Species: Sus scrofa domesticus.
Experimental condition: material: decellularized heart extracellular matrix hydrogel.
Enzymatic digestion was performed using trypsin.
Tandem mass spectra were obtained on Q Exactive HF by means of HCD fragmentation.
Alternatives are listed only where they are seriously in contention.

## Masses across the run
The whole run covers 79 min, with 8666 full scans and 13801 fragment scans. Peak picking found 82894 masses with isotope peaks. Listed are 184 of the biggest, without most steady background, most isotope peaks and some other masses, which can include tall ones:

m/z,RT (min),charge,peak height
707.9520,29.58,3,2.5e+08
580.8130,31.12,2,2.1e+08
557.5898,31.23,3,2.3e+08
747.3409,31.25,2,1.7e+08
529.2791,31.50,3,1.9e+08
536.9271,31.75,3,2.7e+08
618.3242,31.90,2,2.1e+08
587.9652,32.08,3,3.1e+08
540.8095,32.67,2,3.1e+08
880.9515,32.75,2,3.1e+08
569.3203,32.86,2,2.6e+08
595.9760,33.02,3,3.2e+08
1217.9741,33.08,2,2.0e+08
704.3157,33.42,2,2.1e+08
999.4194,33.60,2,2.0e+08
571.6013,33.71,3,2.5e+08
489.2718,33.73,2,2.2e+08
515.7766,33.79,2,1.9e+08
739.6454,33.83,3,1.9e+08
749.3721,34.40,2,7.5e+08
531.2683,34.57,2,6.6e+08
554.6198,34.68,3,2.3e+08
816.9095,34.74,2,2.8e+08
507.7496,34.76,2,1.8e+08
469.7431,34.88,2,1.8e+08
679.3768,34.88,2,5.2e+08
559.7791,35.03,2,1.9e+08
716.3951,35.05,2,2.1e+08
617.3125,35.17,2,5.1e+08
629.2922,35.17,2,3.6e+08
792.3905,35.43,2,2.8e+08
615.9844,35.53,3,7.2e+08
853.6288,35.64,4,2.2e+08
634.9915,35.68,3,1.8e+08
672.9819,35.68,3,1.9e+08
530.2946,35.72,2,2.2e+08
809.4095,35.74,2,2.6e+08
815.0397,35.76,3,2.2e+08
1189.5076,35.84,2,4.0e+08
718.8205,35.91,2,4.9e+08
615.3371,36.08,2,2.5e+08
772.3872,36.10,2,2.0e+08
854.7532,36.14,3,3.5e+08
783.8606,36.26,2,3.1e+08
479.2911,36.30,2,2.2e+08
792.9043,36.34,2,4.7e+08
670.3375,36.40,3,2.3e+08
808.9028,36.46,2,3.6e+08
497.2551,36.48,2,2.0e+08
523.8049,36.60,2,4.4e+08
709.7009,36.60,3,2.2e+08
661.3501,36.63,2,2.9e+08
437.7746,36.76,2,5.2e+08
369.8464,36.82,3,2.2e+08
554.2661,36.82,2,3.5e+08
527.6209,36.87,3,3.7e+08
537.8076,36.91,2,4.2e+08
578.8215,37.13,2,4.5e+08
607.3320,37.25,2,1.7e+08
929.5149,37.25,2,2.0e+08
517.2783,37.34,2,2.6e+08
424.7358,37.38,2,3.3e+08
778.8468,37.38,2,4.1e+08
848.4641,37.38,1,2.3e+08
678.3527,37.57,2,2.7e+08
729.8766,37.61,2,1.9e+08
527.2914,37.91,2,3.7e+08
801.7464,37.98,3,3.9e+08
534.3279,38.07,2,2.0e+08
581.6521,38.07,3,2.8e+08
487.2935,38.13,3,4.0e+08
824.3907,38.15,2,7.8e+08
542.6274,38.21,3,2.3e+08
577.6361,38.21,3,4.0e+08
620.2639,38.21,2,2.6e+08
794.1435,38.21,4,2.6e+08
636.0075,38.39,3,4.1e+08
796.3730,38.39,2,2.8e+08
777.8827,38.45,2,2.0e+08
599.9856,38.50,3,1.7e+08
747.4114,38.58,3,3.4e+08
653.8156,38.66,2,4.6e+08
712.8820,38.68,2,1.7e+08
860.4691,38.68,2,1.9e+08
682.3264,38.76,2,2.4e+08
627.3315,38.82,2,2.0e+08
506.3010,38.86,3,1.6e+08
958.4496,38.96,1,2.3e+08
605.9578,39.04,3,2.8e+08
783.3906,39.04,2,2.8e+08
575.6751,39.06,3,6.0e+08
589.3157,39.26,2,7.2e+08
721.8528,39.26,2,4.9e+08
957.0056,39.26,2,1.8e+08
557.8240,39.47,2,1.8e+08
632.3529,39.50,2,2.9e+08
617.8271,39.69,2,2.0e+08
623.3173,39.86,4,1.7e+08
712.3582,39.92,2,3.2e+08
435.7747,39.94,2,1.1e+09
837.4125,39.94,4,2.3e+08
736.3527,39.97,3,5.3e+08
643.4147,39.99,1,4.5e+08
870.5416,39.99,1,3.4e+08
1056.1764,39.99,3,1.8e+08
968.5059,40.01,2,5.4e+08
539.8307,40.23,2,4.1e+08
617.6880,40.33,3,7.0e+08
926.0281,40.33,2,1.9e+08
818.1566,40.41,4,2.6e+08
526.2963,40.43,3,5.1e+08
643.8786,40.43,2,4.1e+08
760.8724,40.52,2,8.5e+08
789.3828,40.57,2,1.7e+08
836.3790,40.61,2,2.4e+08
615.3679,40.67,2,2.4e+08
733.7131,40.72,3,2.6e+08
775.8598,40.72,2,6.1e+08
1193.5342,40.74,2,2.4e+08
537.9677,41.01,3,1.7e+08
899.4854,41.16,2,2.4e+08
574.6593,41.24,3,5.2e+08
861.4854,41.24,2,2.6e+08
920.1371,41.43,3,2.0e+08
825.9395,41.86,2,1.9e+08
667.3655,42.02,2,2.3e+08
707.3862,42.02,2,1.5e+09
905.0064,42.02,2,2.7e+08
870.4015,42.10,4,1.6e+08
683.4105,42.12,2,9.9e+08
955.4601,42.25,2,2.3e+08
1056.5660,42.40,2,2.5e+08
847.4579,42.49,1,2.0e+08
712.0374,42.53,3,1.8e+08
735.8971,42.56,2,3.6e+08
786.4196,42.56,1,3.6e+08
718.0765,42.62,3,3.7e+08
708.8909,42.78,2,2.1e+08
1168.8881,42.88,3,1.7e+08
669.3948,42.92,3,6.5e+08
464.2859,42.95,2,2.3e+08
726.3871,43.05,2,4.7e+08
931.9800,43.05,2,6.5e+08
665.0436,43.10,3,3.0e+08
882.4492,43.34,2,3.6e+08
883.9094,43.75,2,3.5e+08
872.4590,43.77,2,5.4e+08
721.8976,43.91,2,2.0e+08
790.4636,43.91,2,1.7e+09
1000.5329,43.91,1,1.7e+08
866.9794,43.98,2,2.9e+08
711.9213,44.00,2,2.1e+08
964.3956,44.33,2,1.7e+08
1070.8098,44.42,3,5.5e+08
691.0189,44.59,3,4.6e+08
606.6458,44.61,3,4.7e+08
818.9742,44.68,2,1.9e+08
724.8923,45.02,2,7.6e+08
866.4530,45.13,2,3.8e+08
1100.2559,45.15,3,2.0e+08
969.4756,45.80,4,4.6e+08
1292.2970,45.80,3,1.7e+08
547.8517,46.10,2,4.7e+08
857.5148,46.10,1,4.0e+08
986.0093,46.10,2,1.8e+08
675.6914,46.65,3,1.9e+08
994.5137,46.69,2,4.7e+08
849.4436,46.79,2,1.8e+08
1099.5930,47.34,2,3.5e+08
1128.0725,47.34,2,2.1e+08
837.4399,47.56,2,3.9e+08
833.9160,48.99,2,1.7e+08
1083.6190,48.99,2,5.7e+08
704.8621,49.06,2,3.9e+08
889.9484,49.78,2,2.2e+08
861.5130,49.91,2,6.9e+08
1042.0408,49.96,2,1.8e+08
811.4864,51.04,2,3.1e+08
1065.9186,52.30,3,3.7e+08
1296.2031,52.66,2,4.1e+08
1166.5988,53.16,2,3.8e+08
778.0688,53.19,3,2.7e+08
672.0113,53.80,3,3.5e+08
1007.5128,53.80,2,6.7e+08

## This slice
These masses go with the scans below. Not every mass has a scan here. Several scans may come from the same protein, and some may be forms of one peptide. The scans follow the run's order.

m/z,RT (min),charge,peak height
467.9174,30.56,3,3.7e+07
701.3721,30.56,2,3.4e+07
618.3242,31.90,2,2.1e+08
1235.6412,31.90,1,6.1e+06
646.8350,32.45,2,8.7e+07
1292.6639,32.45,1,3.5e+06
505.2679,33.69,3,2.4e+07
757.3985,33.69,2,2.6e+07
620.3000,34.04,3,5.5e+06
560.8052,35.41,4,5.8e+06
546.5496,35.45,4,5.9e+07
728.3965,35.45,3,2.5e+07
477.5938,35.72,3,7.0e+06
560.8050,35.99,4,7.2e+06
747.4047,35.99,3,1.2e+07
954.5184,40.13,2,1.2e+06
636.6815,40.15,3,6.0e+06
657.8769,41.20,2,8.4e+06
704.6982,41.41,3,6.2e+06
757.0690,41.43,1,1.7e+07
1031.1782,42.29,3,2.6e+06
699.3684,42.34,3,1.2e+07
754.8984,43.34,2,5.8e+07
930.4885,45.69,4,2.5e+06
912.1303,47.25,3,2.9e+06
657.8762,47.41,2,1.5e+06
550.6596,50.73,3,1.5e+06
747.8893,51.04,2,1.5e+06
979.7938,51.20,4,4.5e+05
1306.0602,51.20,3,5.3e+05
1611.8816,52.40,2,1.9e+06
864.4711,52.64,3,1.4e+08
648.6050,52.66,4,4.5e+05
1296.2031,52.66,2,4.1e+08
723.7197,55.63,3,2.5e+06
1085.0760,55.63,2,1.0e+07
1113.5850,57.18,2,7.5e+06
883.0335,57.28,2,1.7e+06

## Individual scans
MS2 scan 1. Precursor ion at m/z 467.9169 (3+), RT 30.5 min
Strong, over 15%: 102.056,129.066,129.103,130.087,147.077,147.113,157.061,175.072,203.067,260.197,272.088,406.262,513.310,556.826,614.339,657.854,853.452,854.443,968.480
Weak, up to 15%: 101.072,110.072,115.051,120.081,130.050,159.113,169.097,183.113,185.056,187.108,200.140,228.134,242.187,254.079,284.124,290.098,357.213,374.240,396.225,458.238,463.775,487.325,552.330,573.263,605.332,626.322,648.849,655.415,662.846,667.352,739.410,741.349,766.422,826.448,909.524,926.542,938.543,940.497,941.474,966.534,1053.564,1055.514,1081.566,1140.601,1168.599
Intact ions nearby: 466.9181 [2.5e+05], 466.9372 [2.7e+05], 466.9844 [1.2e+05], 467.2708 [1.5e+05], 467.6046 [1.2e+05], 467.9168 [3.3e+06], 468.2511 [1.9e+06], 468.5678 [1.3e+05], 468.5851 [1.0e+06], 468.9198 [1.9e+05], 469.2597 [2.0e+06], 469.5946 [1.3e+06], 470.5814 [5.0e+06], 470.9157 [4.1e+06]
Match: SSDSVDRPALNLK, probability 99%
Fragment annotation:
147.113: y1 +K
260.197: y2 +L
374.240: y3 +N
487.325: y4 +L
655.415: y6 +PA
406.262: y7^2+ +R
926.542: y8 +D
463.775: y8^2+
513.310: y9^2+ +V
556.826: y10^2+ +S
614.339: y11^2+ +D
657.854: y12^2+ +S
175.072: b2 +SS
290.098: b3 +D
129.103: y1-18
130.087: y1-17
242.187: y2-18
357.213: y3-17
909.524: y8-17
605.332: y11-18^2+
648.849: y12-18^2+
157.061: b2-18
272.088: b3-18
147.077: a2
159.113: internal SV-28
169.097: internal PA
185.056: internal SD-18
187.108: internal SV
200.140: internal LN-28
203.067: internal SD
228.134: internal LN
396.225: internal PALN
458.238: internal SVDR

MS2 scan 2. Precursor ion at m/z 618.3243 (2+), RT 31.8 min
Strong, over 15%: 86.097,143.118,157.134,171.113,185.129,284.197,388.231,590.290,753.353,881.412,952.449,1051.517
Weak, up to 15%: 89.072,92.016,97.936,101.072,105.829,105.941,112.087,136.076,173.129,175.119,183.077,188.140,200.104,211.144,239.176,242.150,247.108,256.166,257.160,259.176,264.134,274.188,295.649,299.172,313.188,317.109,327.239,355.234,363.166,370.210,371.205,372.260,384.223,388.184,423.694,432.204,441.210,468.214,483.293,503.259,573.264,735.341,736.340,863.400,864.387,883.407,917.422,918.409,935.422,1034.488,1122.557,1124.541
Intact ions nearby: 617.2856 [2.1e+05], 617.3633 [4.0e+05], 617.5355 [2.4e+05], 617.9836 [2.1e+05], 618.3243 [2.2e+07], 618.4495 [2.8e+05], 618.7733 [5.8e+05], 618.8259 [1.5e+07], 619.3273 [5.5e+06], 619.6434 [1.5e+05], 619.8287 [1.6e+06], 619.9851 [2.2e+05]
Match: IAVAQYSDNVR, probability 99%
Fragment annotation:
175.119: y1 +R
274.188: y2 +V
388.231: y3 +N
503.259: y4 +D
590.290: y5 +S
295.649: y5^2+
753.353: y6 +Y
881.412: y7 +Q
441.210: y7^2+
952.449: y8 +A
1051.517: y9 +V
1122.557: y10 +A
185.129: b2 +IA
284.197: b3 +V
355.234: b4 +A
483.293: b5 +Q
257.160: y2-17
371.205: y3-17
573.264: y5-17
735.341: y6-18
863.400: y7-18
864.387: y7-17
432.204: y7-18^2+
935.422: y8-17
468.214: y8-17^2+
1034.488: y9-17
157.134: a2
327.239: a4
143.118: internal AV-28
171.113: internal AV
200.104: internal AQ
242.150: internal AVA
299.172: internal VAQ
317.109: internal SDN
363.166: internal AQY
370.210: internal AVAQ
86.097: L/I immonium
101.072: Q immonium
112.087: R-17 immonium
136.076: Y immonium

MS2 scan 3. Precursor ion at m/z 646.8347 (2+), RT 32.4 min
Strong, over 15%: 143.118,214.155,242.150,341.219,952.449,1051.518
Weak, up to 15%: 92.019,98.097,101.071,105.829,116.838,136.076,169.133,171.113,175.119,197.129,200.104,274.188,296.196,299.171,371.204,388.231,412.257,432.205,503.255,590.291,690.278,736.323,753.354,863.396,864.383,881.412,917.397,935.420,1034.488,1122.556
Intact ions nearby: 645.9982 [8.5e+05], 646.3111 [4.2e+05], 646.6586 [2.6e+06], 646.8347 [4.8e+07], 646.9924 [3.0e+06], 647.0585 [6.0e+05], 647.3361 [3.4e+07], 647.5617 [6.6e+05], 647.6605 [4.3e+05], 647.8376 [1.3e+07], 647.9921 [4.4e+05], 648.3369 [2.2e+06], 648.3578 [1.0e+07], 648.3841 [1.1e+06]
Against scan 2, the neutral mass is about 57.02 Da heavier. Recurring here: that scan's y3, y4, y5, y6, y7, y8, y9 and y10. Moved by the same mass: that scan's b2 to 242.150, b3 to 341.219, b4 to 412.257.
Match: [Carbamidomethyl]-IAVAQYSDNVR, probability 85%
Fragment annotation:
175.119: y1 +R
274.188: y2 +V
388.231: y3 +N
503.255: y4 +D
590.291: y5 +S
753.354: y6 +Y
881.412: y7 +Q
952.449: y8 +A
1051.518: y9 +V
1122.556: y10 +A
171.113: b1 +[Carbamidomethyl]-I
242.150: b2 +A
341.219: b3 +V
412.257: b4 +A
371.204: y3-17
736.323: y6-17
863.396: y7-18
864.383: y7-17
432.205: y7-18^2+
935.420: y8-17
1034.488: y9-17
143.118: a1
214.155: a2
200.104: internal AQ
299.171: internal VAQ
101.071: Q immonium
136.076: Y immonium

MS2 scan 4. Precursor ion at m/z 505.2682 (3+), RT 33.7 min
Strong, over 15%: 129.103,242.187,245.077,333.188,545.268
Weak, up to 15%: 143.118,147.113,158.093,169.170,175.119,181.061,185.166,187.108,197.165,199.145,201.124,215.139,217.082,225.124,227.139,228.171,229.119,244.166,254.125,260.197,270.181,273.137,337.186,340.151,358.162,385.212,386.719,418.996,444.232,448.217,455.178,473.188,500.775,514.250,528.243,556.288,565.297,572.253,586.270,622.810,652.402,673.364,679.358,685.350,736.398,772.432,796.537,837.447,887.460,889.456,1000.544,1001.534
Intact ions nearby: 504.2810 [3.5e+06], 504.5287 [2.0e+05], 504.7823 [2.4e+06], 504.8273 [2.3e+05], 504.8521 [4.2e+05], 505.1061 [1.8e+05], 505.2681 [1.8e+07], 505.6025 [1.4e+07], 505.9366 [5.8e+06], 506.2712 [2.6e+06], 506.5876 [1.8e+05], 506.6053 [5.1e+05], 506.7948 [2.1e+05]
Match: [Carbamidomethyl]-VIDELDVKPDGTR, probability 85%
Fragment annotation:
175.119: y1 +R
333.188: y3 +GT
448.217: y4 +D
545.268: y5 +P
273.137: y5^2+
673.364: y6 +K
337.186: y6^2+
772.432: y7 +V
386.719: y7^2+
887.460: y8 +D
444.232: y8^2+
1000.544: y9 +L
500.775: y9^2+
565.297: y10^2+ +E
622.810: y11^2+ +D
679.358: y12^2+ +I
270.181: b2 +[Carbamidomethyl]-VI
385.212: b3 +D
514.250: b4 +E
158.093: y1-17
528.243: y5-17
556.288: y10-18^2+
129.103: a1
242.187: a2
201.124: internal ID-28
217.082: internal DE-28
228.171: internal VK
229.119: internal ID
245.077: internal DE
340.151: internal IDE-18
358.162: internal IDE
473.188: internal DELD

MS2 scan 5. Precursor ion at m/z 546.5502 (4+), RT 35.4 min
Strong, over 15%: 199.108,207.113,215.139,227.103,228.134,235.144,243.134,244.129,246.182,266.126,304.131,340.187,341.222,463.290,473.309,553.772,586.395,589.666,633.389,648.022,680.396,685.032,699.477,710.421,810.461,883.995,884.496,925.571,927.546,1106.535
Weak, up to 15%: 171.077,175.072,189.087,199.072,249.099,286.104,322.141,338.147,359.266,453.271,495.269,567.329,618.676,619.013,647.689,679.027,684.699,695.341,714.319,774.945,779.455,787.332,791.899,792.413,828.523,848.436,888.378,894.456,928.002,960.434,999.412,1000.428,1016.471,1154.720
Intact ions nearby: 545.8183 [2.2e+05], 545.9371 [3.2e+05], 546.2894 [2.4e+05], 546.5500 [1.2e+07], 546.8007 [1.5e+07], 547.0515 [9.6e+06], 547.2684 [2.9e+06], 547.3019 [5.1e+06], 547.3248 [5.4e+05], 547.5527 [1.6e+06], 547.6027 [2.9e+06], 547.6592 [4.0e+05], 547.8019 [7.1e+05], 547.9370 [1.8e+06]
Match: IESSFAEHQTKPEILNLVK, probability 99%
Fragment annotation:
246.182: y2 +VK
359.266: y3 +L
473.309: y4 +N
586.395: y5 +L
699.477: y6 +I
828.523: y7 +E
925.571: y8 +P
463.290: y8^2+
1154.720: y10 +TK
710.421: y12^2+ +HQ
774.945: y13^2+ +E
810.461: y14^2+ +A
883.995: y15^2+ +F
589.666: y15^3+
618.676: y16^3+ +S
647.689: y17^3+ +S
243.134: b2 +IE
215.139: a2
175.072: internal SS
199.108: internal PE-28
227.103: internal PE
228.134: internal LN
266.126: internal HQ
304.131: internal SSF-18
322.141: internal SSF
338.147: internal AEH
340.187: internal PEI
341.222: internal ILN
453.271: internal PEIL
495.269: internal HQTK
680.396: internal PEILNL
619.013: y16^3+ isotope
648.022: y17^3+ isotope
884.496: y15^2+ isotope

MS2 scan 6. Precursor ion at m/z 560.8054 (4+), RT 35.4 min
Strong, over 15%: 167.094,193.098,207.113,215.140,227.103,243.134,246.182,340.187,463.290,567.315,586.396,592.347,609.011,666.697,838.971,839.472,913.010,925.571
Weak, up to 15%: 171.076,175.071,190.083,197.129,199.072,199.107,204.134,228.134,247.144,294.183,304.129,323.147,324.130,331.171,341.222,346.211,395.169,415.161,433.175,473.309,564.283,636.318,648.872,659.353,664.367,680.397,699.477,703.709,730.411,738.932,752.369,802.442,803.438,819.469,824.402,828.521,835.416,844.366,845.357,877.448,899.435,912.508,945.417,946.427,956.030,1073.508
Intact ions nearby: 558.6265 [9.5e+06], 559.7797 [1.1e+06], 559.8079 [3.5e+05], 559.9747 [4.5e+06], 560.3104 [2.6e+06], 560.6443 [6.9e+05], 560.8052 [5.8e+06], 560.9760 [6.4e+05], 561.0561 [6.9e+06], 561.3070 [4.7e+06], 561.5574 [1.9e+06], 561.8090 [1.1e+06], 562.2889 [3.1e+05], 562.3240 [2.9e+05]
Compared with scan 5, this peptide measures about 57.02 Da heavier. Shared peaks include scan 5's b2, y2, y4, y5, y6, y7, y8 and y8^2+. Moved by the same mass, divided by the ion's charge: that scan's y12^2+ to 738.932, y14^2+ to 838.971, y15^2+ to 912.508, y17^3+ to 666.697.
Match: IESSFAEH[Carbamidomethyl]QTKPEILNLVK, probability 60%; or IESSFAEHQTK[Carbamidomethyl]PEILNLVK, probability 10%
The fragments leave the site open.
Fragment annotation (top candidate):
246.182: y2 +VK
473.309: y4 +NL
586.396: y5 +L
699.477: y6 +I
828.521: y7 +E
925.571: y8 +P
463.290: y8^2+
738.932: y12^2+
838.971: y14^2+ +AE
912.508: y15^2+ +F
956.030: y16^2+ +S
666.697: y17^3+ +S
243.134: b2 +IE
730.411: y12-17^2+
215.140: a2
340.187: internal PEI
395.169: internal AEH[Carbamidomethyl]
567.315: internal PEILN
680.397: internal PEILNL
839.472: y14^2+ isotope
913.010: y15^2+ isotope

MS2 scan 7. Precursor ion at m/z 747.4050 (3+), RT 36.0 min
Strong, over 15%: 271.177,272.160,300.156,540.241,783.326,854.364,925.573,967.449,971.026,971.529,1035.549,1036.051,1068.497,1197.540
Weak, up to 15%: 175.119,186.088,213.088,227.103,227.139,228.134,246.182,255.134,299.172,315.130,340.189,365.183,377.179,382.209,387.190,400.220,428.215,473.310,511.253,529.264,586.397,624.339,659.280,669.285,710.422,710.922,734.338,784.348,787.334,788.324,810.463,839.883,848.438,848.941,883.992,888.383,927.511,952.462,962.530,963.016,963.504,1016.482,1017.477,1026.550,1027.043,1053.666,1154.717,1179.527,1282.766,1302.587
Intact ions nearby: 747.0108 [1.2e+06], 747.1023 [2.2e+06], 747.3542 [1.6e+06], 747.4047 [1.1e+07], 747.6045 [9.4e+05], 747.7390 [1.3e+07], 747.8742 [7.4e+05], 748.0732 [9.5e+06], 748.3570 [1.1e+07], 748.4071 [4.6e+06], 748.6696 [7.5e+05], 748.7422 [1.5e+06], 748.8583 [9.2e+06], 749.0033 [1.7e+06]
Relative to scan 5, the neutral mass is about 57.02 Da heavier. The peaks in common include scan 5's y2, y4, y5, y8, y10, y12^2+, y14^2+ and y15^2+. Moved by the same mass: scan 5's b2 to 300.156.
Match: [Carbamidomethyl]-IESSFAEHQTKPEILNLVK, probability 85%
Fragment annotation:
246.182: y2 +VK
473.310: y4 +NL
586.397: y5 +L
925.573: y8 +PEI
1053.666: y9 +K
1154.717: y10 +T
1282.766: y11 +Q
710.422: y12^2+ +H
810.463: y14^2+ +AE
883.992: y15^2+ +F
927.511: y16^2+ +S
971.026: y17^2+ +S
1035.549: y18^2+ +E
300.156: b2 +[Carbamidomethyl]-IE
387.190: b3 +S
1026.550: y18-18^2+
1027.043: y18-17^2+
272.160: a2
340.189: internal PEI
710.922: y12^2+ isotope
971.529: y17^2+ isotope
1036.051: y18^2+ isotope

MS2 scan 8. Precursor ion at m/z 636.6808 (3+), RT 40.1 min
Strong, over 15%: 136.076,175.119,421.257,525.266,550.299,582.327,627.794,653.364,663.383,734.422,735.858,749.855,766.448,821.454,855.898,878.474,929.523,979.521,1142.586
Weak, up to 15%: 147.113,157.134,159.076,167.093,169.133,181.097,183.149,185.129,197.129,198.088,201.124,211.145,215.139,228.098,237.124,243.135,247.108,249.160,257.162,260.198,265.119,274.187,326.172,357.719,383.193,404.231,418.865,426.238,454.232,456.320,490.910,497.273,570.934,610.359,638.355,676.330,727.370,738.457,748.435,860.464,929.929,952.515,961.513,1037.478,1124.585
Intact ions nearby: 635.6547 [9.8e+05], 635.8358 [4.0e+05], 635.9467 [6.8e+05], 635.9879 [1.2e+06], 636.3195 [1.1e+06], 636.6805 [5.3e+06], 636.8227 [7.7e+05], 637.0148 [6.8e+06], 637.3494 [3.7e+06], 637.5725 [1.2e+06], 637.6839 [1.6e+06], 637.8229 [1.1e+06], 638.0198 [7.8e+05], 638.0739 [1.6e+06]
Match: KPLDGAALYTGSALEFVR, probability 99%
Fragment annotation:
175.119: y1 +R
274.187: y2 +V
421.257: y3 +F
550.299: y4 +E
663.383: y5 +L
734.422: y6 +A
821.454: y7 +S
878.474: y8 +G
979.521: y9 +T
1142.586: y10 +Y
582.327: b6
653.364: b7 +A
766.448: b8 +L
257.162: y2-17
404.231: y3-17
860.464: y8-18
961.513: y9-18
1124.585: y10-18
748.435: b8-18
738.457: a8
157.134: internal AL-28
159.076: internal TG
183.149: internal PL-28
185.129: internal AL
211.145: internal PL
215.139: internal LE-28
237.124: internal YT-28
243.135: internal LE
247.108: internal YT-18
265.119: internal YT
326.172: internal PLD
383.193: internal PLDG
454.232: internal PLDGA
525.266: internal PLDGAA
136.076: Y immonium

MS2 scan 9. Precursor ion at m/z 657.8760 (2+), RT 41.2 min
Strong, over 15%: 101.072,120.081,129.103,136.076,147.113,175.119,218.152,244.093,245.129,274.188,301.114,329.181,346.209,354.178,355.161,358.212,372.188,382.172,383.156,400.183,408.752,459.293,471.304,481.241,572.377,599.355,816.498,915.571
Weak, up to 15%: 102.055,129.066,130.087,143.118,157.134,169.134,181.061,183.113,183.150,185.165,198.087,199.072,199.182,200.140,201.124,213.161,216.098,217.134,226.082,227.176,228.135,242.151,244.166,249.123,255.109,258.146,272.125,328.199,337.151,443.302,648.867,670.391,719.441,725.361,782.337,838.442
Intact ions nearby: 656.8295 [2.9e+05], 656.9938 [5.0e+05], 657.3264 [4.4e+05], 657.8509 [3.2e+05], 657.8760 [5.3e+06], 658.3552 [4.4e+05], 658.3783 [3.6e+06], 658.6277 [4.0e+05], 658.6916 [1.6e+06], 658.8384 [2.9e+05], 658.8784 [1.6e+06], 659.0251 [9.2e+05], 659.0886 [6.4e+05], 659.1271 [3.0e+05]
Match: QS[Formyl]GVVPFILQAK, probability 60%; or [Formyl]-QSGVVPFILQAK, probability 10%
The fragments leave the site open.
Fragment annotation (top candidate):
147.113: y1 +K
218.152: y2 +A
346.209: y3 +Q
459.293: y4 +L
572.377: y5 +I
719.441: y6 +F
816.498: y7 +P
408.752: y7^2+
915.571: y8 +V
244.093: b2 +QS[Formyl]
301.114: b3 +G
400.183: b4 +V
129.103: y1-18
130.087: y1-17
200.140: y2-18
201.124: y2-17
328.199: y3-18
329.181: y3-17
226.082: b2-18
382.172: b4-18
383.156: b4-17
481.241: b5-18
725.361: b7-18
838.442: b8-18
101.072: a1
216.098: a2
372.188: a4
648.867: prec-18^2+
199.182: internal IL-28
217.134: internal PF-28
227.176: internal IL
242.151: internal LQ
245.129: internal PF
272.125: internal S[Formyl]GV
358.212: internal PFI
599.355: internal PFILQ
670.391: internal PFILQA
120.081: F immonium

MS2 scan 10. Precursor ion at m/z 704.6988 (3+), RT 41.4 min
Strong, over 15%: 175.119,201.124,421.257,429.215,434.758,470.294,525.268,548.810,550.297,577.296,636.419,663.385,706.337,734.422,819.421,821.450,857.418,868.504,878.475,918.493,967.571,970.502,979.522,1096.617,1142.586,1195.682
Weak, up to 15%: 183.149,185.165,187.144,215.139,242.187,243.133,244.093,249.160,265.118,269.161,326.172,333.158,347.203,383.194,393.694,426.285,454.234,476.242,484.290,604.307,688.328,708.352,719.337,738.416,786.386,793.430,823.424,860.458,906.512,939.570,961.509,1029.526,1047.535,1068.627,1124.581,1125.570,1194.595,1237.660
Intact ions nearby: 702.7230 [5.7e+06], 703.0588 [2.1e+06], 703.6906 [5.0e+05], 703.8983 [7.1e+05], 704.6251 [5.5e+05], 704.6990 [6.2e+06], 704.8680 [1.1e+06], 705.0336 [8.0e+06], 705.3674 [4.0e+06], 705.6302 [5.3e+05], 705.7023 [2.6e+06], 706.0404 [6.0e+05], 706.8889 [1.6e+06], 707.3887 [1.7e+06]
Against scan 8, the neutral mass is about 204.05 Da heavier. Recurring here: that scan's y3, y4, y5, y6, y7, y8, y9 and y10. Moved by the same mass: scan 8's b6 to 786.386 (b7 here), b7 to 857.418 (b8 here), b8 to 970.502 (b9 here).
Match: [Carbamidomethyl]-M[Oxidation]KPLDGAALYTGSALEFVR, probability 50%; or M[Oxidation]K[Carbamidomethyl]PLDGAALYTGSALEFVR, probability 10%; or [Carbamidomethyl]-MKP[Oxidation]LDGAALYTGSALEFVR, probability 5%
The fragments leave the site open.
Fragment annotation (top candidate):
175.119: y1 +R
421.257: y3 +FV
550.297: y4 +E
663.385: y5 +L
734.422: y6 +A
821.450: y7 +S
878.475: y8 +G
979.522: y9 +T
1142.586: y10 +Y
333.158: b2 +[Carbamidomethyl]-M[Oxidation]K
786.386: b7
393.694: b7^2+
857.418: b8 +A
429.215: b8^2+
970.502: b9 +L
860.458: y8-18
961.509: y9-18
1124.581: y10-18
1125.570: y10-17
1237.660: y11-18
269.161: b2-64
215.139: internal LE-28
243.133: internal LE
244.093: internal DGA
265.118: internal YT
326.172: internal PLD
383.194: internal PLDG
454.234: internal PLDGA
525.268: internal PLDGAA

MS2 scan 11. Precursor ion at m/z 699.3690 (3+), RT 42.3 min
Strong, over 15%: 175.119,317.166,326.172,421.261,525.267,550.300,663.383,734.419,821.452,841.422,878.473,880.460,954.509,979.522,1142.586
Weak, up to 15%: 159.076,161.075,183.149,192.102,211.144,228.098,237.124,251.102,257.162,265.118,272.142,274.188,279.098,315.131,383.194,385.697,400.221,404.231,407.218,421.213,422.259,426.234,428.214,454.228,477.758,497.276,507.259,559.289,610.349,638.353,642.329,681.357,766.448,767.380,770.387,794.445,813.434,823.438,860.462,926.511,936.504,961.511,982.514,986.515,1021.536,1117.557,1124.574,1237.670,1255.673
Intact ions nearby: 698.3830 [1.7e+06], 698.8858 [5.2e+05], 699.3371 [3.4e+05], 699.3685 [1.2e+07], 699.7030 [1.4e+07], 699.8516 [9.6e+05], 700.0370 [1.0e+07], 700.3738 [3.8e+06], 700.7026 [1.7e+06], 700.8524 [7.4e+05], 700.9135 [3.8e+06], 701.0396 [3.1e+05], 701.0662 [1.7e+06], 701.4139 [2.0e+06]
Against scan 8, the neutral mass is about 188.06 Da heavier. Shared peaks include that scan's y2, y4, y5, y6, y7, y8, y9 and y10. Shifted by that mass: that scan's b6 to 770.387 (b7 here), b7 to 841.422 (b8 here), b8 to 954.509 (b9 here).
Match: [Carbamidomethyl]-MKPLDGAALYTGSALEFVR, probability 50%; or M[Carbamidomethyl]KPLDGAALYTGSALEFVR, probability 10%; or MK[Carbamidomethyl]PLDGAALYTGSALEFVR, probability 10%
The fragments leave the site open.
Fragment annotation (top candidate):
175.119: y1 +R
274.188: y2 +V
550.300: y4 +EF
663.383: y5 +L
734.419: y6 +A
821.452: y7 +S
878.473: y8 +G
979.522: y9 +T
1142.586: y10 +Y
1255.673: y11 +L
317.166: b2 +[Carbamidomethyl]-MK
642.329: b5 +PLD
770.387: b7 +GA
385.697: b7^2+
841.422: b8 +A
421.213: b8^2+
954.509: b9 +L
477.758: b9^2+
559.289: b10^2+ +Y
257.162: y2-17
404.231: y3-17
860.462: y8-18
961.511: y9-18
1124.574: y10-18
1237.670: y11-18
936.504: b9-18
161.075: a1
813.434: a8
926.511: a9
159.076: internal TG
183.149: internal PL-28
211.144: internal PL
237.124: internal YT-28
265.118: internal YT
315.131: internal DGAA
326.172: internal PLD
383.194: internal PLDG
454.228: internal PLDGA
525.267: internal PLDGAA

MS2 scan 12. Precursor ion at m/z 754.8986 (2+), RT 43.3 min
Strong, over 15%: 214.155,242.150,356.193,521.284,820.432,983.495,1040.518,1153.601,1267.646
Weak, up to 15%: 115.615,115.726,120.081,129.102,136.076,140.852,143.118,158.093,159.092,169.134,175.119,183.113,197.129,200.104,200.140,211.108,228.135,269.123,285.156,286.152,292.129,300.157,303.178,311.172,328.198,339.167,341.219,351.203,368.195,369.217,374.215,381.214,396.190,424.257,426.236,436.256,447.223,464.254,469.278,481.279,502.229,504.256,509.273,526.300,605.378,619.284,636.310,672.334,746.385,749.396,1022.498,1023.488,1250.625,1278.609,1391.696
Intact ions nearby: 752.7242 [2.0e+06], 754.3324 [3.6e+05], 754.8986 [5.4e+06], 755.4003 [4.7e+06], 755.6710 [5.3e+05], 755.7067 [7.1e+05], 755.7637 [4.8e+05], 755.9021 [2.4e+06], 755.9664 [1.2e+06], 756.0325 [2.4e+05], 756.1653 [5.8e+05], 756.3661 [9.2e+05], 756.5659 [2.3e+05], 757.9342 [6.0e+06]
Match: [Carbamidomethyl]-ALNLGYALDFAQR, probability 65%
Fragment annotation:
175.119: y1 +R
303.178: y2 +Q
374.215: y3 +A
521.284: y4 +F
636.310: y5 +D
749.396: y6 +L
820.432: y7 +A
983.495: y8 +Y
1040.518: y9 +G
1153.601: y10 +L
1267.646: y11 +N
242.150: b2 +[Carbamidomethyl]-AL
356.193: b3 +N
469.278: b4 +L
526.300: b5 +G
158.093: y1-17
286.152: y2-17
504.256: y4-17
619.284: y5-17
1022.498: y9-18
1023.488: y9-17
1250.625: y11-17
339.167: b3-17
509.273: b5-17
672.334: b6-17
214.155: a2
328.198: a3
746.385: prec-17^2+
200.104: internal AQ
200.140: internal LN-28
228.135: internal LN
285.156: internal NLG
292.129: internal GYA
300.157: internal ALD
341.219: internal LNL
447.223: internal ALDF
120.081: F immonium
136.076: Y immonium

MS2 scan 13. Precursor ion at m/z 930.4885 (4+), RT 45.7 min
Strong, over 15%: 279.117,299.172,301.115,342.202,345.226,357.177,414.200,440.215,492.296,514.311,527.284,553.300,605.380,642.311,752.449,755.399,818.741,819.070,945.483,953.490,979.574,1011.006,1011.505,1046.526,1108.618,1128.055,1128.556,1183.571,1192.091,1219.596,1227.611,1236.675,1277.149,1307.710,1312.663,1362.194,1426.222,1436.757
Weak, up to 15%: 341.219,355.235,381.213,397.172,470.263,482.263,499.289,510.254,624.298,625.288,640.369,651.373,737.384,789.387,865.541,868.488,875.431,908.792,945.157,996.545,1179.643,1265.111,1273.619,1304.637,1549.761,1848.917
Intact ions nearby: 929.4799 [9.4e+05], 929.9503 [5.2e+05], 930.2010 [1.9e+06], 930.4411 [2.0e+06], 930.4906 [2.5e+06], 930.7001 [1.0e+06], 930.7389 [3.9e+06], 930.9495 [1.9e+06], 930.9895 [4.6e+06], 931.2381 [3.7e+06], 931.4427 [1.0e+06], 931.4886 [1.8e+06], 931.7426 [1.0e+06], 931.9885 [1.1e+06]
Match: LDIGQDLIQVAVAQYADTVRPEFYFNTHPNKR, probability 90%
Fragment annotation:
514.311: y4
651.373: y5 +H
1549.761: y12
953.490: y15^2+ +TVR
1011.006: y16^2+ +D
1046.526: y17^2+ +A
1128.055: y18^2+ +Y
1192.091: y19^2+ +Q
1227.611: y20^2+ +A
818.741: y20^3+
1277.149: y21^2+ +V
1312.663: y22^2+ +A
875.431: y22^3+
1362.194: y23^2+ +V
1426.222: y24^2+ +Q
342.202: b3 +LDI
527.284: b5 +GQ
642.311: b6 +D
755.399: b7 +L
868.488: b8 +I
996.545: b9 +Q
1183.571: y19-17^2+
381.213: b4-18
510.254: b5-17
624.298: b6-18
625.288: b6-17
737.384: b7-18
499.289: a5
299.172: internal IGQ
301.115: internal GQD
341.219: internal IQV
355.235: internal LIQ
357.177: internal QDL
414.200: internal DIGQ
470.263: internal QDLI
819.070: y20^3+ isotope
1011.505: y16^2+ isotope
1128.556: y18^2+ isotope

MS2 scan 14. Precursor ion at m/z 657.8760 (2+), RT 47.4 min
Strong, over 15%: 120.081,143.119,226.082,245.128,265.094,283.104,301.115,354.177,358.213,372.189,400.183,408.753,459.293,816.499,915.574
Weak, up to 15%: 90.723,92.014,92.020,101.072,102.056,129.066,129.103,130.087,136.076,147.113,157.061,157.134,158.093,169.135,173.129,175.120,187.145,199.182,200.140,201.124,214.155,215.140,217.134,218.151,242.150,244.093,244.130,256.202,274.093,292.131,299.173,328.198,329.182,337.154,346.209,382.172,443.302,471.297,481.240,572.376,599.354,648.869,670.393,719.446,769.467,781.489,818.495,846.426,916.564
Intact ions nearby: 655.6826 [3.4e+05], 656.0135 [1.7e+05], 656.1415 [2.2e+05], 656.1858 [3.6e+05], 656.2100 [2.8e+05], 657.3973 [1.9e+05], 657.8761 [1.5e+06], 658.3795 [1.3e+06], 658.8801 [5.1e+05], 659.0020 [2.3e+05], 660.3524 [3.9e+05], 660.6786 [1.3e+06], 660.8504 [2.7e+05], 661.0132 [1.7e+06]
Match: [Formyl]-QSGVVPFILQAK, probability 85%
Fragment annotation:
147.113: y1 +K
218.151: y2 +A
346.209: y3 +Q
459.293: y4 +L
572.376: y5 +I
719.446: y6 +F
816.499: y7 +P
408.753: y7^2+
915.574: y8 +V
157.061: b1 +[Formyl]-Q
244.093: b2 +S
301.115: b3 +G
400.183: b4 +V
129.103: y1-18
130.087: y1-17
200.140: y2-18
201.124: y2-17
328.198: y3-18
329.182: y3-17
226.082: b2-18
283.104: b3-18
382.172: b4-18
481.240: b5-18
129.066: a1
372.189: a4
648.869: prec-18^2+
214.155: internal LQ-28
217.134: internal PF-28
242.150: internal LQ
244.130: internal SGV
245.128: internal PF
358.213: internal PFI
471.297: internal PFIL
599.354: internal PFILQ
670.393: internal PFILQA
101.072: Q immonium
120.081: F immonium

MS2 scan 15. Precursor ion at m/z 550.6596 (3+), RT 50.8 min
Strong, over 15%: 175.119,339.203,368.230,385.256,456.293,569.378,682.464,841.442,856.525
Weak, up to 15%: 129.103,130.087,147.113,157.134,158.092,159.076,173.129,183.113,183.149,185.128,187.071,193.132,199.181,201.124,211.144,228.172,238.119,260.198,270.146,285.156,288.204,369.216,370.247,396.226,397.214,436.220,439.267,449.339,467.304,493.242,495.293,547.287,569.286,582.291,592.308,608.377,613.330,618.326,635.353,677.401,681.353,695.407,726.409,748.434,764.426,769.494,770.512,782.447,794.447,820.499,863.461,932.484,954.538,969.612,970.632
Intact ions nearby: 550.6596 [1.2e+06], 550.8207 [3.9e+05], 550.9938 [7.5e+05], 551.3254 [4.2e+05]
Match: [Formyl]-ASPLQGVLSSLLAPLR, probability 35%; or AS[Formyl]PLQGVLSSLLAPLR, probability 30%
The fragments leave the site open.
Fragment annotation (top candidate):
175.119: y1 +R
288.204: y2 +L
385.256: y3 +P
193.132: y3^2+
456.293: y4 +A
569.378: y5 +L
682.464: y6 +L
769.494: y7 +S
856.525: y8 +S
969.612: y9 +L
187.071: b2 +[Formyl]-AS
397.214: b4 +PL
582.291: b6 +QG
681.353: b7 +V
794.447: b8 +L
158.092: y1-17
368.230: y3-17
439.267: y4-17
863.461: b9-18
159.076: a2
369.216: a4
157.134: internal LA-28
173.129: internal LS-28
183.113: internal LS-18
183.149: internal PL-28
185.128: internal LA
201.124: internal LS
211.144: internal PL
285.156: internal QGV
339.203: internal PLQ
396.226: internal PLQG
495.293: internal PLQGV
608.377: internal PLQGVL

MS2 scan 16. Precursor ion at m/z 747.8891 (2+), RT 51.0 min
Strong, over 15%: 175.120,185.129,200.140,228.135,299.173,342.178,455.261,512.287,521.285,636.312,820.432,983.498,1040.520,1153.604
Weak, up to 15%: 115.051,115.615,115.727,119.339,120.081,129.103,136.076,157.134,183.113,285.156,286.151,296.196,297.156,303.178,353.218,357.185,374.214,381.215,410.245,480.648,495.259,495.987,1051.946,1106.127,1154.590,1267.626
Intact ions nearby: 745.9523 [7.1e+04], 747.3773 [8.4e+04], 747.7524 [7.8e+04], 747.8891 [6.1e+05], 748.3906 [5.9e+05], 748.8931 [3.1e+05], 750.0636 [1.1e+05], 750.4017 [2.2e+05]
Match: [Carbamyl]-ALNLGYALDFAQR, probability 90%
Fragment annotation:
175.120: y1 +R
303.178: y2 +Q
374.214: y3 +A
521.285: y4 +F
636.312: y5 +D
820.432: y7 +AL
983.498: y8 +Y
1040.520: y9 +G
1153.604: y10 +L
115.051: b1 +[Carbamyl]-A
228.135: b2 +L
342.178: b3 +N
455.261: b4 +L
512.287: b5 +G
286.151: y2-17
357.185: y3-17
495.259: b5-17
200.140: a2
157.134: internal AL-28
185.129: internal AL
285.156: internal NLG
120.081: F immonium
136.076: Y immonium

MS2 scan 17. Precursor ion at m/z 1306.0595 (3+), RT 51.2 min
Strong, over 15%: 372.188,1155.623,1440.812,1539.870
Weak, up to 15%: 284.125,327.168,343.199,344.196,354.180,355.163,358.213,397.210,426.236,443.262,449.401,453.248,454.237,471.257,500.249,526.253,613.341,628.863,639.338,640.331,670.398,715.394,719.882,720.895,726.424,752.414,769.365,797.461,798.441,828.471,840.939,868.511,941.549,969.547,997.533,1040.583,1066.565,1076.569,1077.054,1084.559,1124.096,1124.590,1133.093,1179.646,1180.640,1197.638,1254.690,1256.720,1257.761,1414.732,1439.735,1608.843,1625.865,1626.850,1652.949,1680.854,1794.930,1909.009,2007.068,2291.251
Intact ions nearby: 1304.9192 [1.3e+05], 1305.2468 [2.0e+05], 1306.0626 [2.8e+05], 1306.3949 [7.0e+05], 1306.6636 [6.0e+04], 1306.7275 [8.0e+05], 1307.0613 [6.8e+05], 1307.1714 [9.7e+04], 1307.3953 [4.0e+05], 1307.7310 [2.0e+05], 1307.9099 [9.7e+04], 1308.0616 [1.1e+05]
Match: not identified

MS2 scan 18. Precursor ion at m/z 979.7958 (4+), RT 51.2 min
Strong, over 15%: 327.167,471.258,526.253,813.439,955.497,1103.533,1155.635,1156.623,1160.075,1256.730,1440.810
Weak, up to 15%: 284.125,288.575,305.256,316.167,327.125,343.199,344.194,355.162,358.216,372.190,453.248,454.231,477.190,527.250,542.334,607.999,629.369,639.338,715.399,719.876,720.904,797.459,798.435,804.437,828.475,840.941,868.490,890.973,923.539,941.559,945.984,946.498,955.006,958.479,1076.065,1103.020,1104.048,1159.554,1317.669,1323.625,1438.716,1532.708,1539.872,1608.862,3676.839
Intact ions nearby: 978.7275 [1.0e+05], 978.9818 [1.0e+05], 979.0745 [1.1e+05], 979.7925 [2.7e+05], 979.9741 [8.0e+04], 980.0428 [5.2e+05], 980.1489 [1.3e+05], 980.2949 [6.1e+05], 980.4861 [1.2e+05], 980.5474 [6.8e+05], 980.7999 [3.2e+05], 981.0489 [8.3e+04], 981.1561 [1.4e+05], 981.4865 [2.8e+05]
Match: QSGVVPFILQAK[Carbamidomethyl]NADPGELELIVPSPAFILAAESLPK, probability 25%; or QSGVVPFILQAKNAD[Carbamidomethyl]PGELELIVPSPAFILAAESLPK, probability 10%
The fragments leave the site open.
Fragment annotation (top candidate):
715.399: y7
1256.730: y12
1440.810: y14 +PS
720.904: y14^2+
1539.872: y15 +V
372.190: b4
471.258: b5 +V
828.475: b8 +PFI
941.559: b9 +L
813.439: b15^2+
955.006: b18^2+ +PGE
1076.065: b20^2+ +LE
355.162: b4-17
453.248: b5-18
454.231: b5-17
923.539: b9-18
1608.862: b15-17
804.437: b15-18^2+
945.984: b18-18^2+
946.498: b18-17^2+
344.194: a4
284.125: internal ADP
316.167: internal PAF
343.199: internal SGVV
358.216: internal PFI
526.253: internal PGELE
542.334: internal PAFIL
639.338: internal PGELEL

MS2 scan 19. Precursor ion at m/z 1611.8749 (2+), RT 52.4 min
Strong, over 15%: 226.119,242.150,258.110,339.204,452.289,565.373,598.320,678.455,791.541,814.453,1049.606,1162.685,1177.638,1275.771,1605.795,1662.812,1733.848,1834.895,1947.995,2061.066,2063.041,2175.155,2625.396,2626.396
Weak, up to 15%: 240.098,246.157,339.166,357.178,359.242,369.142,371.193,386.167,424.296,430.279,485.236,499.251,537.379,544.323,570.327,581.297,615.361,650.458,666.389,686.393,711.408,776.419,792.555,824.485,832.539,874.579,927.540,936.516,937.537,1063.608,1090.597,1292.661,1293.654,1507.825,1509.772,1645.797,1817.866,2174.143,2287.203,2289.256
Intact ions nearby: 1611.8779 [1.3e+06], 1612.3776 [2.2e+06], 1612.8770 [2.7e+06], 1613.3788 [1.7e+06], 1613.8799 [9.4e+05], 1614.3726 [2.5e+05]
Match: IQEQVPQLLLLLTAGPSEDSYLQAANALAR, probability 99%
Fragment annotation:
246.157: y2 +AR
359.242: y3 +L
430.279: y4 +A
544.323: y5 +N
615.361: y6 +A
686.393: y7 +A
814.453: y8 +Q
927.540: y9 +L
1090.597: y10 +Y
1177.638: y11 +S
1292.661: y12 +D
1605.795: y15 +PSE
1662.812: y16 +G
1733.848: y17 +A
1834.895: y18 +T
1947.995: y19 +L
2061.066: y20 +L
2174.143: y21 +L
242.150: b2 +IQ
371.193: b3 +E
499.251: b4 +Q
598.320: b5 +V
936.516: b8 +PQL
1049.606: b9 +L
1162.685: b10 +L
1275.771: b11 +L
1645.797: y16-17
1817.866: y18-17
581.297: b5-17
570.327: a5
226.119: internal PQ
240.098: internal QE-18
258.110: internal QE
339.166: internal EQV-18
339.204: internal PQL
357.178: internal EQV
386.167: internal QEQ
452.289: internal PQLL
485.236: internal QEQV
565.373: internal PQLLL
678.455: internal PQLLLL
1293.654: y12 isotope
2175.155: y21 isotope

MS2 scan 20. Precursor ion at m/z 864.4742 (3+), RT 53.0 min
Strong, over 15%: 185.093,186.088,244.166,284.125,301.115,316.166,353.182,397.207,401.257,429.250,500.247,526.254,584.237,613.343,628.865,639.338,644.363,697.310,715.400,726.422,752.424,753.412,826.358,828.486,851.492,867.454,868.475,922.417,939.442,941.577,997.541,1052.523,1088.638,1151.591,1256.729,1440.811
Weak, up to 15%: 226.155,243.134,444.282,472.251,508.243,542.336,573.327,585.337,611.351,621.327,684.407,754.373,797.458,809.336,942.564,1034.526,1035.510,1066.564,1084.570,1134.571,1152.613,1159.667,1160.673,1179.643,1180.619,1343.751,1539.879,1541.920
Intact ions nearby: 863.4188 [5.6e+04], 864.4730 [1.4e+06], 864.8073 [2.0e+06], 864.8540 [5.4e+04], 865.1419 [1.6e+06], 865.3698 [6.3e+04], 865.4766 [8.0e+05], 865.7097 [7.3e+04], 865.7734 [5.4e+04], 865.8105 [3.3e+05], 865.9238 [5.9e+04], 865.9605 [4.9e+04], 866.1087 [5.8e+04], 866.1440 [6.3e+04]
Match: NADPGELELIVPSPAFILAAESLPK, probability 99%
Fragment annotation:
244.166: y2 +PK
444.282: y4 +SL
573.327: y5 +E
644.363: y6 +A
715.400: y7 +A
828.486: y8 +L
941.577: y9 +I
1088.638: y10 +F
1159.667: y11 +A
1256.729: y12 +P
628.865: y12^2+
1343.751: y13 +S
1440.811: y14 +P
1539.879: y15 +V
186.088: b2 +NA
301.115: b3 +D
584.237: b6 +PGE
697.310: b7 +L
826.358: b8 +E
939.442: b9 +L
1052.523: b10 +I
1151.591: b11 +V
226.155: y2-18
809.336: b8-17
922.417: b9-17
1034.526: b10-18
1035.510: b10-17
1134.571: b11-17
185.093: internal PS
243.134: internal EL
284.125: internal ADP
316.166: internal PAF
353.182: internal PSPA
397.207: internal PGEL
429.250: internal PAFI
500.247: internal PSPAF
526.254: internal PGELE
542.336: internal PAFIL
639.338: internal PGELEL
1160.673: y11 isotope

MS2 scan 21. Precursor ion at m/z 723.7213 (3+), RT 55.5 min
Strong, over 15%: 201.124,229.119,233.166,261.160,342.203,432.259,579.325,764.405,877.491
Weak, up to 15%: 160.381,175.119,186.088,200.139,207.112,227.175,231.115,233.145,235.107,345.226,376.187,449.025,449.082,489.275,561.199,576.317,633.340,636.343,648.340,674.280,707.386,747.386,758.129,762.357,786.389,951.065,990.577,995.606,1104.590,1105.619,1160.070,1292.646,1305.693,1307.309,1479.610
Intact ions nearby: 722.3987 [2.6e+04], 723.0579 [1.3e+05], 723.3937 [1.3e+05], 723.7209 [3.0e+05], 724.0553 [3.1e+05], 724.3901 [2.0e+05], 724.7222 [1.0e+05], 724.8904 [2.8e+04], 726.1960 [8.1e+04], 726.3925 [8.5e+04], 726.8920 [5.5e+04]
Match: DILFLFDGSGNLLGQFSAVR, probability 99%
Fragment annotation:
175.119: y1 +R
345.226: y3 +AV
432.259: y4 +S
579.325: y5 +F
707.386: y6 +Q
764.405: y7 +G
877.491: y8 +L
990.577: y9 +L
1305.693: y13
229.119: b2 +DI
342.203: b3 +L
489.275: b4 +F
1292.646: b12
747.386: y7-17
201.124: a2
186.088: internal GQ
207.112: internal FS-28
227.175: internal IL
233.166: internal LF-28
235.107: internal FS
261.160: internal LF
376.187: internal LFD

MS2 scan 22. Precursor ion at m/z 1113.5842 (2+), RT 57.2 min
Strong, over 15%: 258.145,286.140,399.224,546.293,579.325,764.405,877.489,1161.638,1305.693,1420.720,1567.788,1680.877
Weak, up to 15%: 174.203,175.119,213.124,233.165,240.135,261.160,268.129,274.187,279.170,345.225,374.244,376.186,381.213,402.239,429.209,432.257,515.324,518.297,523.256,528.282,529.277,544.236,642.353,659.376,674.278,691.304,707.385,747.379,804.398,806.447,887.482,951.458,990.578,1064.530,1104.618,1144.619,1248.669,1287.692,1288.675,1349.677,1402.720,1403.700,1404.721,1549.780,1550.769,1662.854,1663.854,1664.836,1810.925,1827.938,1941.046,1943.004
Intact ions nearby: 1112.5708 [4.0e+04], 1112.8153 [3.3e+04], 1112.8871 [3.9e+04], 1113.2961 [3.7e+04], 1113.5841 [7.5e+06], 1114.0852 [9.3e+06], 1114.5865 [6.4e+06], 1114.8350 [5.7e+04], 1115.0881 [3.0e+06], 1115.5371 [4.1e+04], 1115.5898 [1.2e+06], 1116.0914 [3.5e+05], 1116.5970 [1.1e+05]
Compared with scan 21, this peptide measures about 57.01 Da heavier. The peaks in common include scan 21's y3, y4, y5, y6, y7, y8, y9 and y13. Shifted by that mass: scan 21's b3 to 399.224, b4 to 546.293, b12 to 1349.677.
Match: [Carbamidomethyl]-DILFLFDGSGNLLGQFSAVR, probability 60%; or D[Carbamidomethyl]ILFLFDGSGNLLGQFSAVR, probability 5%
The fragments leave the site open.
Fragment annotation (top candidate):
175.119: y1 +R
274.187: y2 +V
345.225: y3 +A
432.257: y4 +S
579.325: y5 +F
707.385: y6 +Q
764.405: y7 +G
877.489: y8 +L
990.578: y9 +L
1104.618: y10 +N
1161.638: y11 +G
1248.669: y12 +S
1305.693: y13 +G
1420.720: y14 +D
1567.788: y15 +F
1680.877: y16 +L
1827.938: y17 +F
286.140: b2 +[Carbamidomethyl]-DI
399.224: b3 +L
546.293: b4 +F
659.376: b5 +L
806.447: b6 +F
1349.677: b12
747.379: y7-17
1144.619: y11-17
1287.692: y13-18
1288.675: y13-17
1402.720: y14-18
1403.700: y14-17
1549.780: y15-18
1550.769: y15-17
1662.854: y16-18
1663.854: y16-17
1810.925: y17-17
268.129: b2-18
381.213: b3-18
528.282: b4-18
258.145: a2
518.297: a4
233.165: internal LF-28
261.160: internal LF
374.244: internal ILF
376.186: internal LFD
523.256: internal FLFD

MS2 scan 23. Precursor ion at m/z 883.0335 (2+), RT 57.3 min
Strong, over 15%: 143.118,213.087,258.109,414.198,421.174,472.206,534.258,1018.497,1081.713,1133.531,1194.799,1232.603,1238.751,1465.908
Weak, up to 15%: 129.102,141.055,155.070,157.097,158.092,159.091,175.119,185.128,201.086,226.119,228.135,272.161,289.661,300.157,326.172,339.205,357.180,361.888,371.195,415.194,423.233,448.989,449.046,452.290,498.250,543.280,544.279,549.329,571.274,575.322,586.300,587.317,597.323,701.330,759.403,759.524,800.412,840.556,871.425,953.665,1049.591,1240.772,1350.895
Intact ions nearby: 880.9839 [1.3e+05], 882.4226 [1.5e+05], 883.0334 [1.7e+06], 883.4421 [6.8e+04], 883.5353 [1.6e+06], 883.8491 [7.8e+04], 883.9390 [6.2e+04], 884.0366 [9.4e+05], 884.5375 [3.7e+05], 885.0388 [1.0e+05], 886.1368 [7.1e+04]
Match: [Carbamidomethyl]-IEDGVLQILVLLVAGR, probability 70%
Fragment annotation:
175.119: y1 +R
840.556: y8
953.665: y9 +I
1081.713: y10 +Q
1194.799: y11 +L
1350.895: y13 +GV
1465.908: y14 +D
300.157: b2 +[Carbamidomethyl]-IE
472.206: b4 +DG
571.274: b5 +V
158.092: y1-17
143.118: a1
272.161: a2
543.280: a5
228.135: internal VAG

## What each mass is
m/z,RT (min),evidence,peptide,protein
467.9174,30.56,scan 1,SSDSVDRPALNLK,COL6A3
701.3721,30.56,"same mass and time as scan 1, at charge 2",SSDSVDRPALNLK,COL6A3
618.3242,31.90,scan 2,IAVAQYSDNVR,COL6A3
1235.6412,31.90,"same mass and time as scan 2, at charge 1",IAVAQYSDNVR,COL6A3
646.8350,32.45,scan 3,[Carbamidomethyl]-IAVAQYSDNVR,COL6A3
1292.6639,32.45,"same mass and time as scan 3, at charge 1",[Carbamidomethyl]-IAVAQYSDNVR,COL6A3
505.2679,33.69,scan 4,[Carbamidomethyl]-VIDELDVKPDGTR,COL6A3
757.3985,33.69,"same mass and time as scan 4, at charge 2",[Carbamidomethyl]-VIDELDVKPDGTR,COL6A3
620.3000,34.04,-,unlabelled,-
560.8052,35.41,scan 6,IESSFAEH[Carbamidomethyl]QTKPEILNLVK (uncertain),"COL6A3, if the peptide is right"
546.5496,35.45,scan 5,IESSFAEHQTKPEILNLVK,COL6A3
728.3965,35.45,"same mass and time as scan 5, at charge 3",IESSFAEHQTKPEILNLVK,COL6A3
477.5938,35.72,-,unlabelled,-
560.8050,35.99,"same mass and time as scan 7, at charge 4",[Carbamidomethyl]-IESSFAEHQTKPEILNLVK,COL6A3
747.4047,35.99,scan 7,[Carbamidomethyl]-IESSFAEHQTKPEILNLVK,COL6A3
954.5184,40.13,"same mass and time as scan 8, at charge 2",KPLDGAALYTGSALEFVR,COL6A3
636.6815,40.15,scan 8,KPLDGAALYTGSALEFVR,COL6A3
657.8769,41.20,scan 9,QS[Formyl]GVVPFILQAK (uncertain),"COL6A3, if the peptide is right"
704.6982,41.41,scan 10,[Carbamidomethyl]-M[Oxidation]KPLDGAALYTGSALEFVR (uncertain),"COL6A3, if the peptide is right"
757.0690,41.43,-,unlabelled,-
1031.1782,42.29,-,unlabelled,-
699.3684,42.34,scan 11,[Carbamidomethyl]-MKPLDGAALYTGSALEFVR (uncertain),"COL6A3, if the peptide is right"
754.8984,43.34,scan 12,[Carbamidomethyl]-ALNLGYALDFAQR (uncertain),"COL6A3, if the peptide is right"
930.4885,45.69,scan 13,LDIGQDLIQVAVAQYADTVRPEFYFNTHPNKR,COL6A3
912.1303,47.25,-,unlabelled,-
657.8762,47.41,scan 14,[Formyl]-QSGVVPFILQAK,COL6A3
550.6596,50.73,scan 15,[Formyl]-ASPLQGVLSSLLAPLR (only a guess),"COL6A3, if the peptide is right"
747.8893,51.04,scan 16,[Carbamyl]-ALNLGYALDFAQR,COL6A3
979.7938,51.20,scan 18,QSGVVPFILQAK[Carbamidomethyl]NADPGELELIVPSPAFILAAESLPK (only a guess),"COL6A3, if the peptide is right"
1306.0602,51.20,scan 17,unlabelled,-
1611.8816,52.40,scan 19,IQEQVPQLLLLLTAGPSEDSYLQAANALAR,COL6A3
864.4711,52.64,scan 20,NADPGELELIVPSPAFILAAESLPK,COL6A3
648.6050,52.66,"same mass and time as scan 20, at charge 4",NADPGELELIVPSPAFILAAESLPK,COL6A3
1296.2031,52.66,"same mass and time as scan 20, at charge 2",NADPGELELIVPSPAFILAAESLPK,COL6A3
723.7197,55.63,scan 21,DILFLFDGSGNLLGQFSAVR,COL6A3
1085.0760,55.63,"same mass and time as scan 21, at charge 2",DILFLFDGSGNLLGQFSAVR,COL6A3
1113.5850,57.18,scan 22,[Carbamidomethyl]-DILFLFDGSGNLLGQFSAVR (uncertain),"COL6A3, if the peptide is right"
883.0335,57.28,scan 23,[Carbamidomethyl]-IEDGVLQILVLLVAGR (uncertain),"COL6A3, if the peptide is right"

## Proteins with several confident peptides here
- Scans 1, 2, 3, 4, 5, 7, 8, 13, 14, 16, 19, 20 and 21: 11 peptides of Collagen alpha-3(VI) chain (COL6A3, A0A8D0XST9). These scans cover residues 474-505, 515-532, 738-767, 836-855, 861-903, 912-924 and 951-1000 of its 3191 residues. Scans 6, 9, 10, 11, 12, 15, 18, 22 and 23 may belong here too.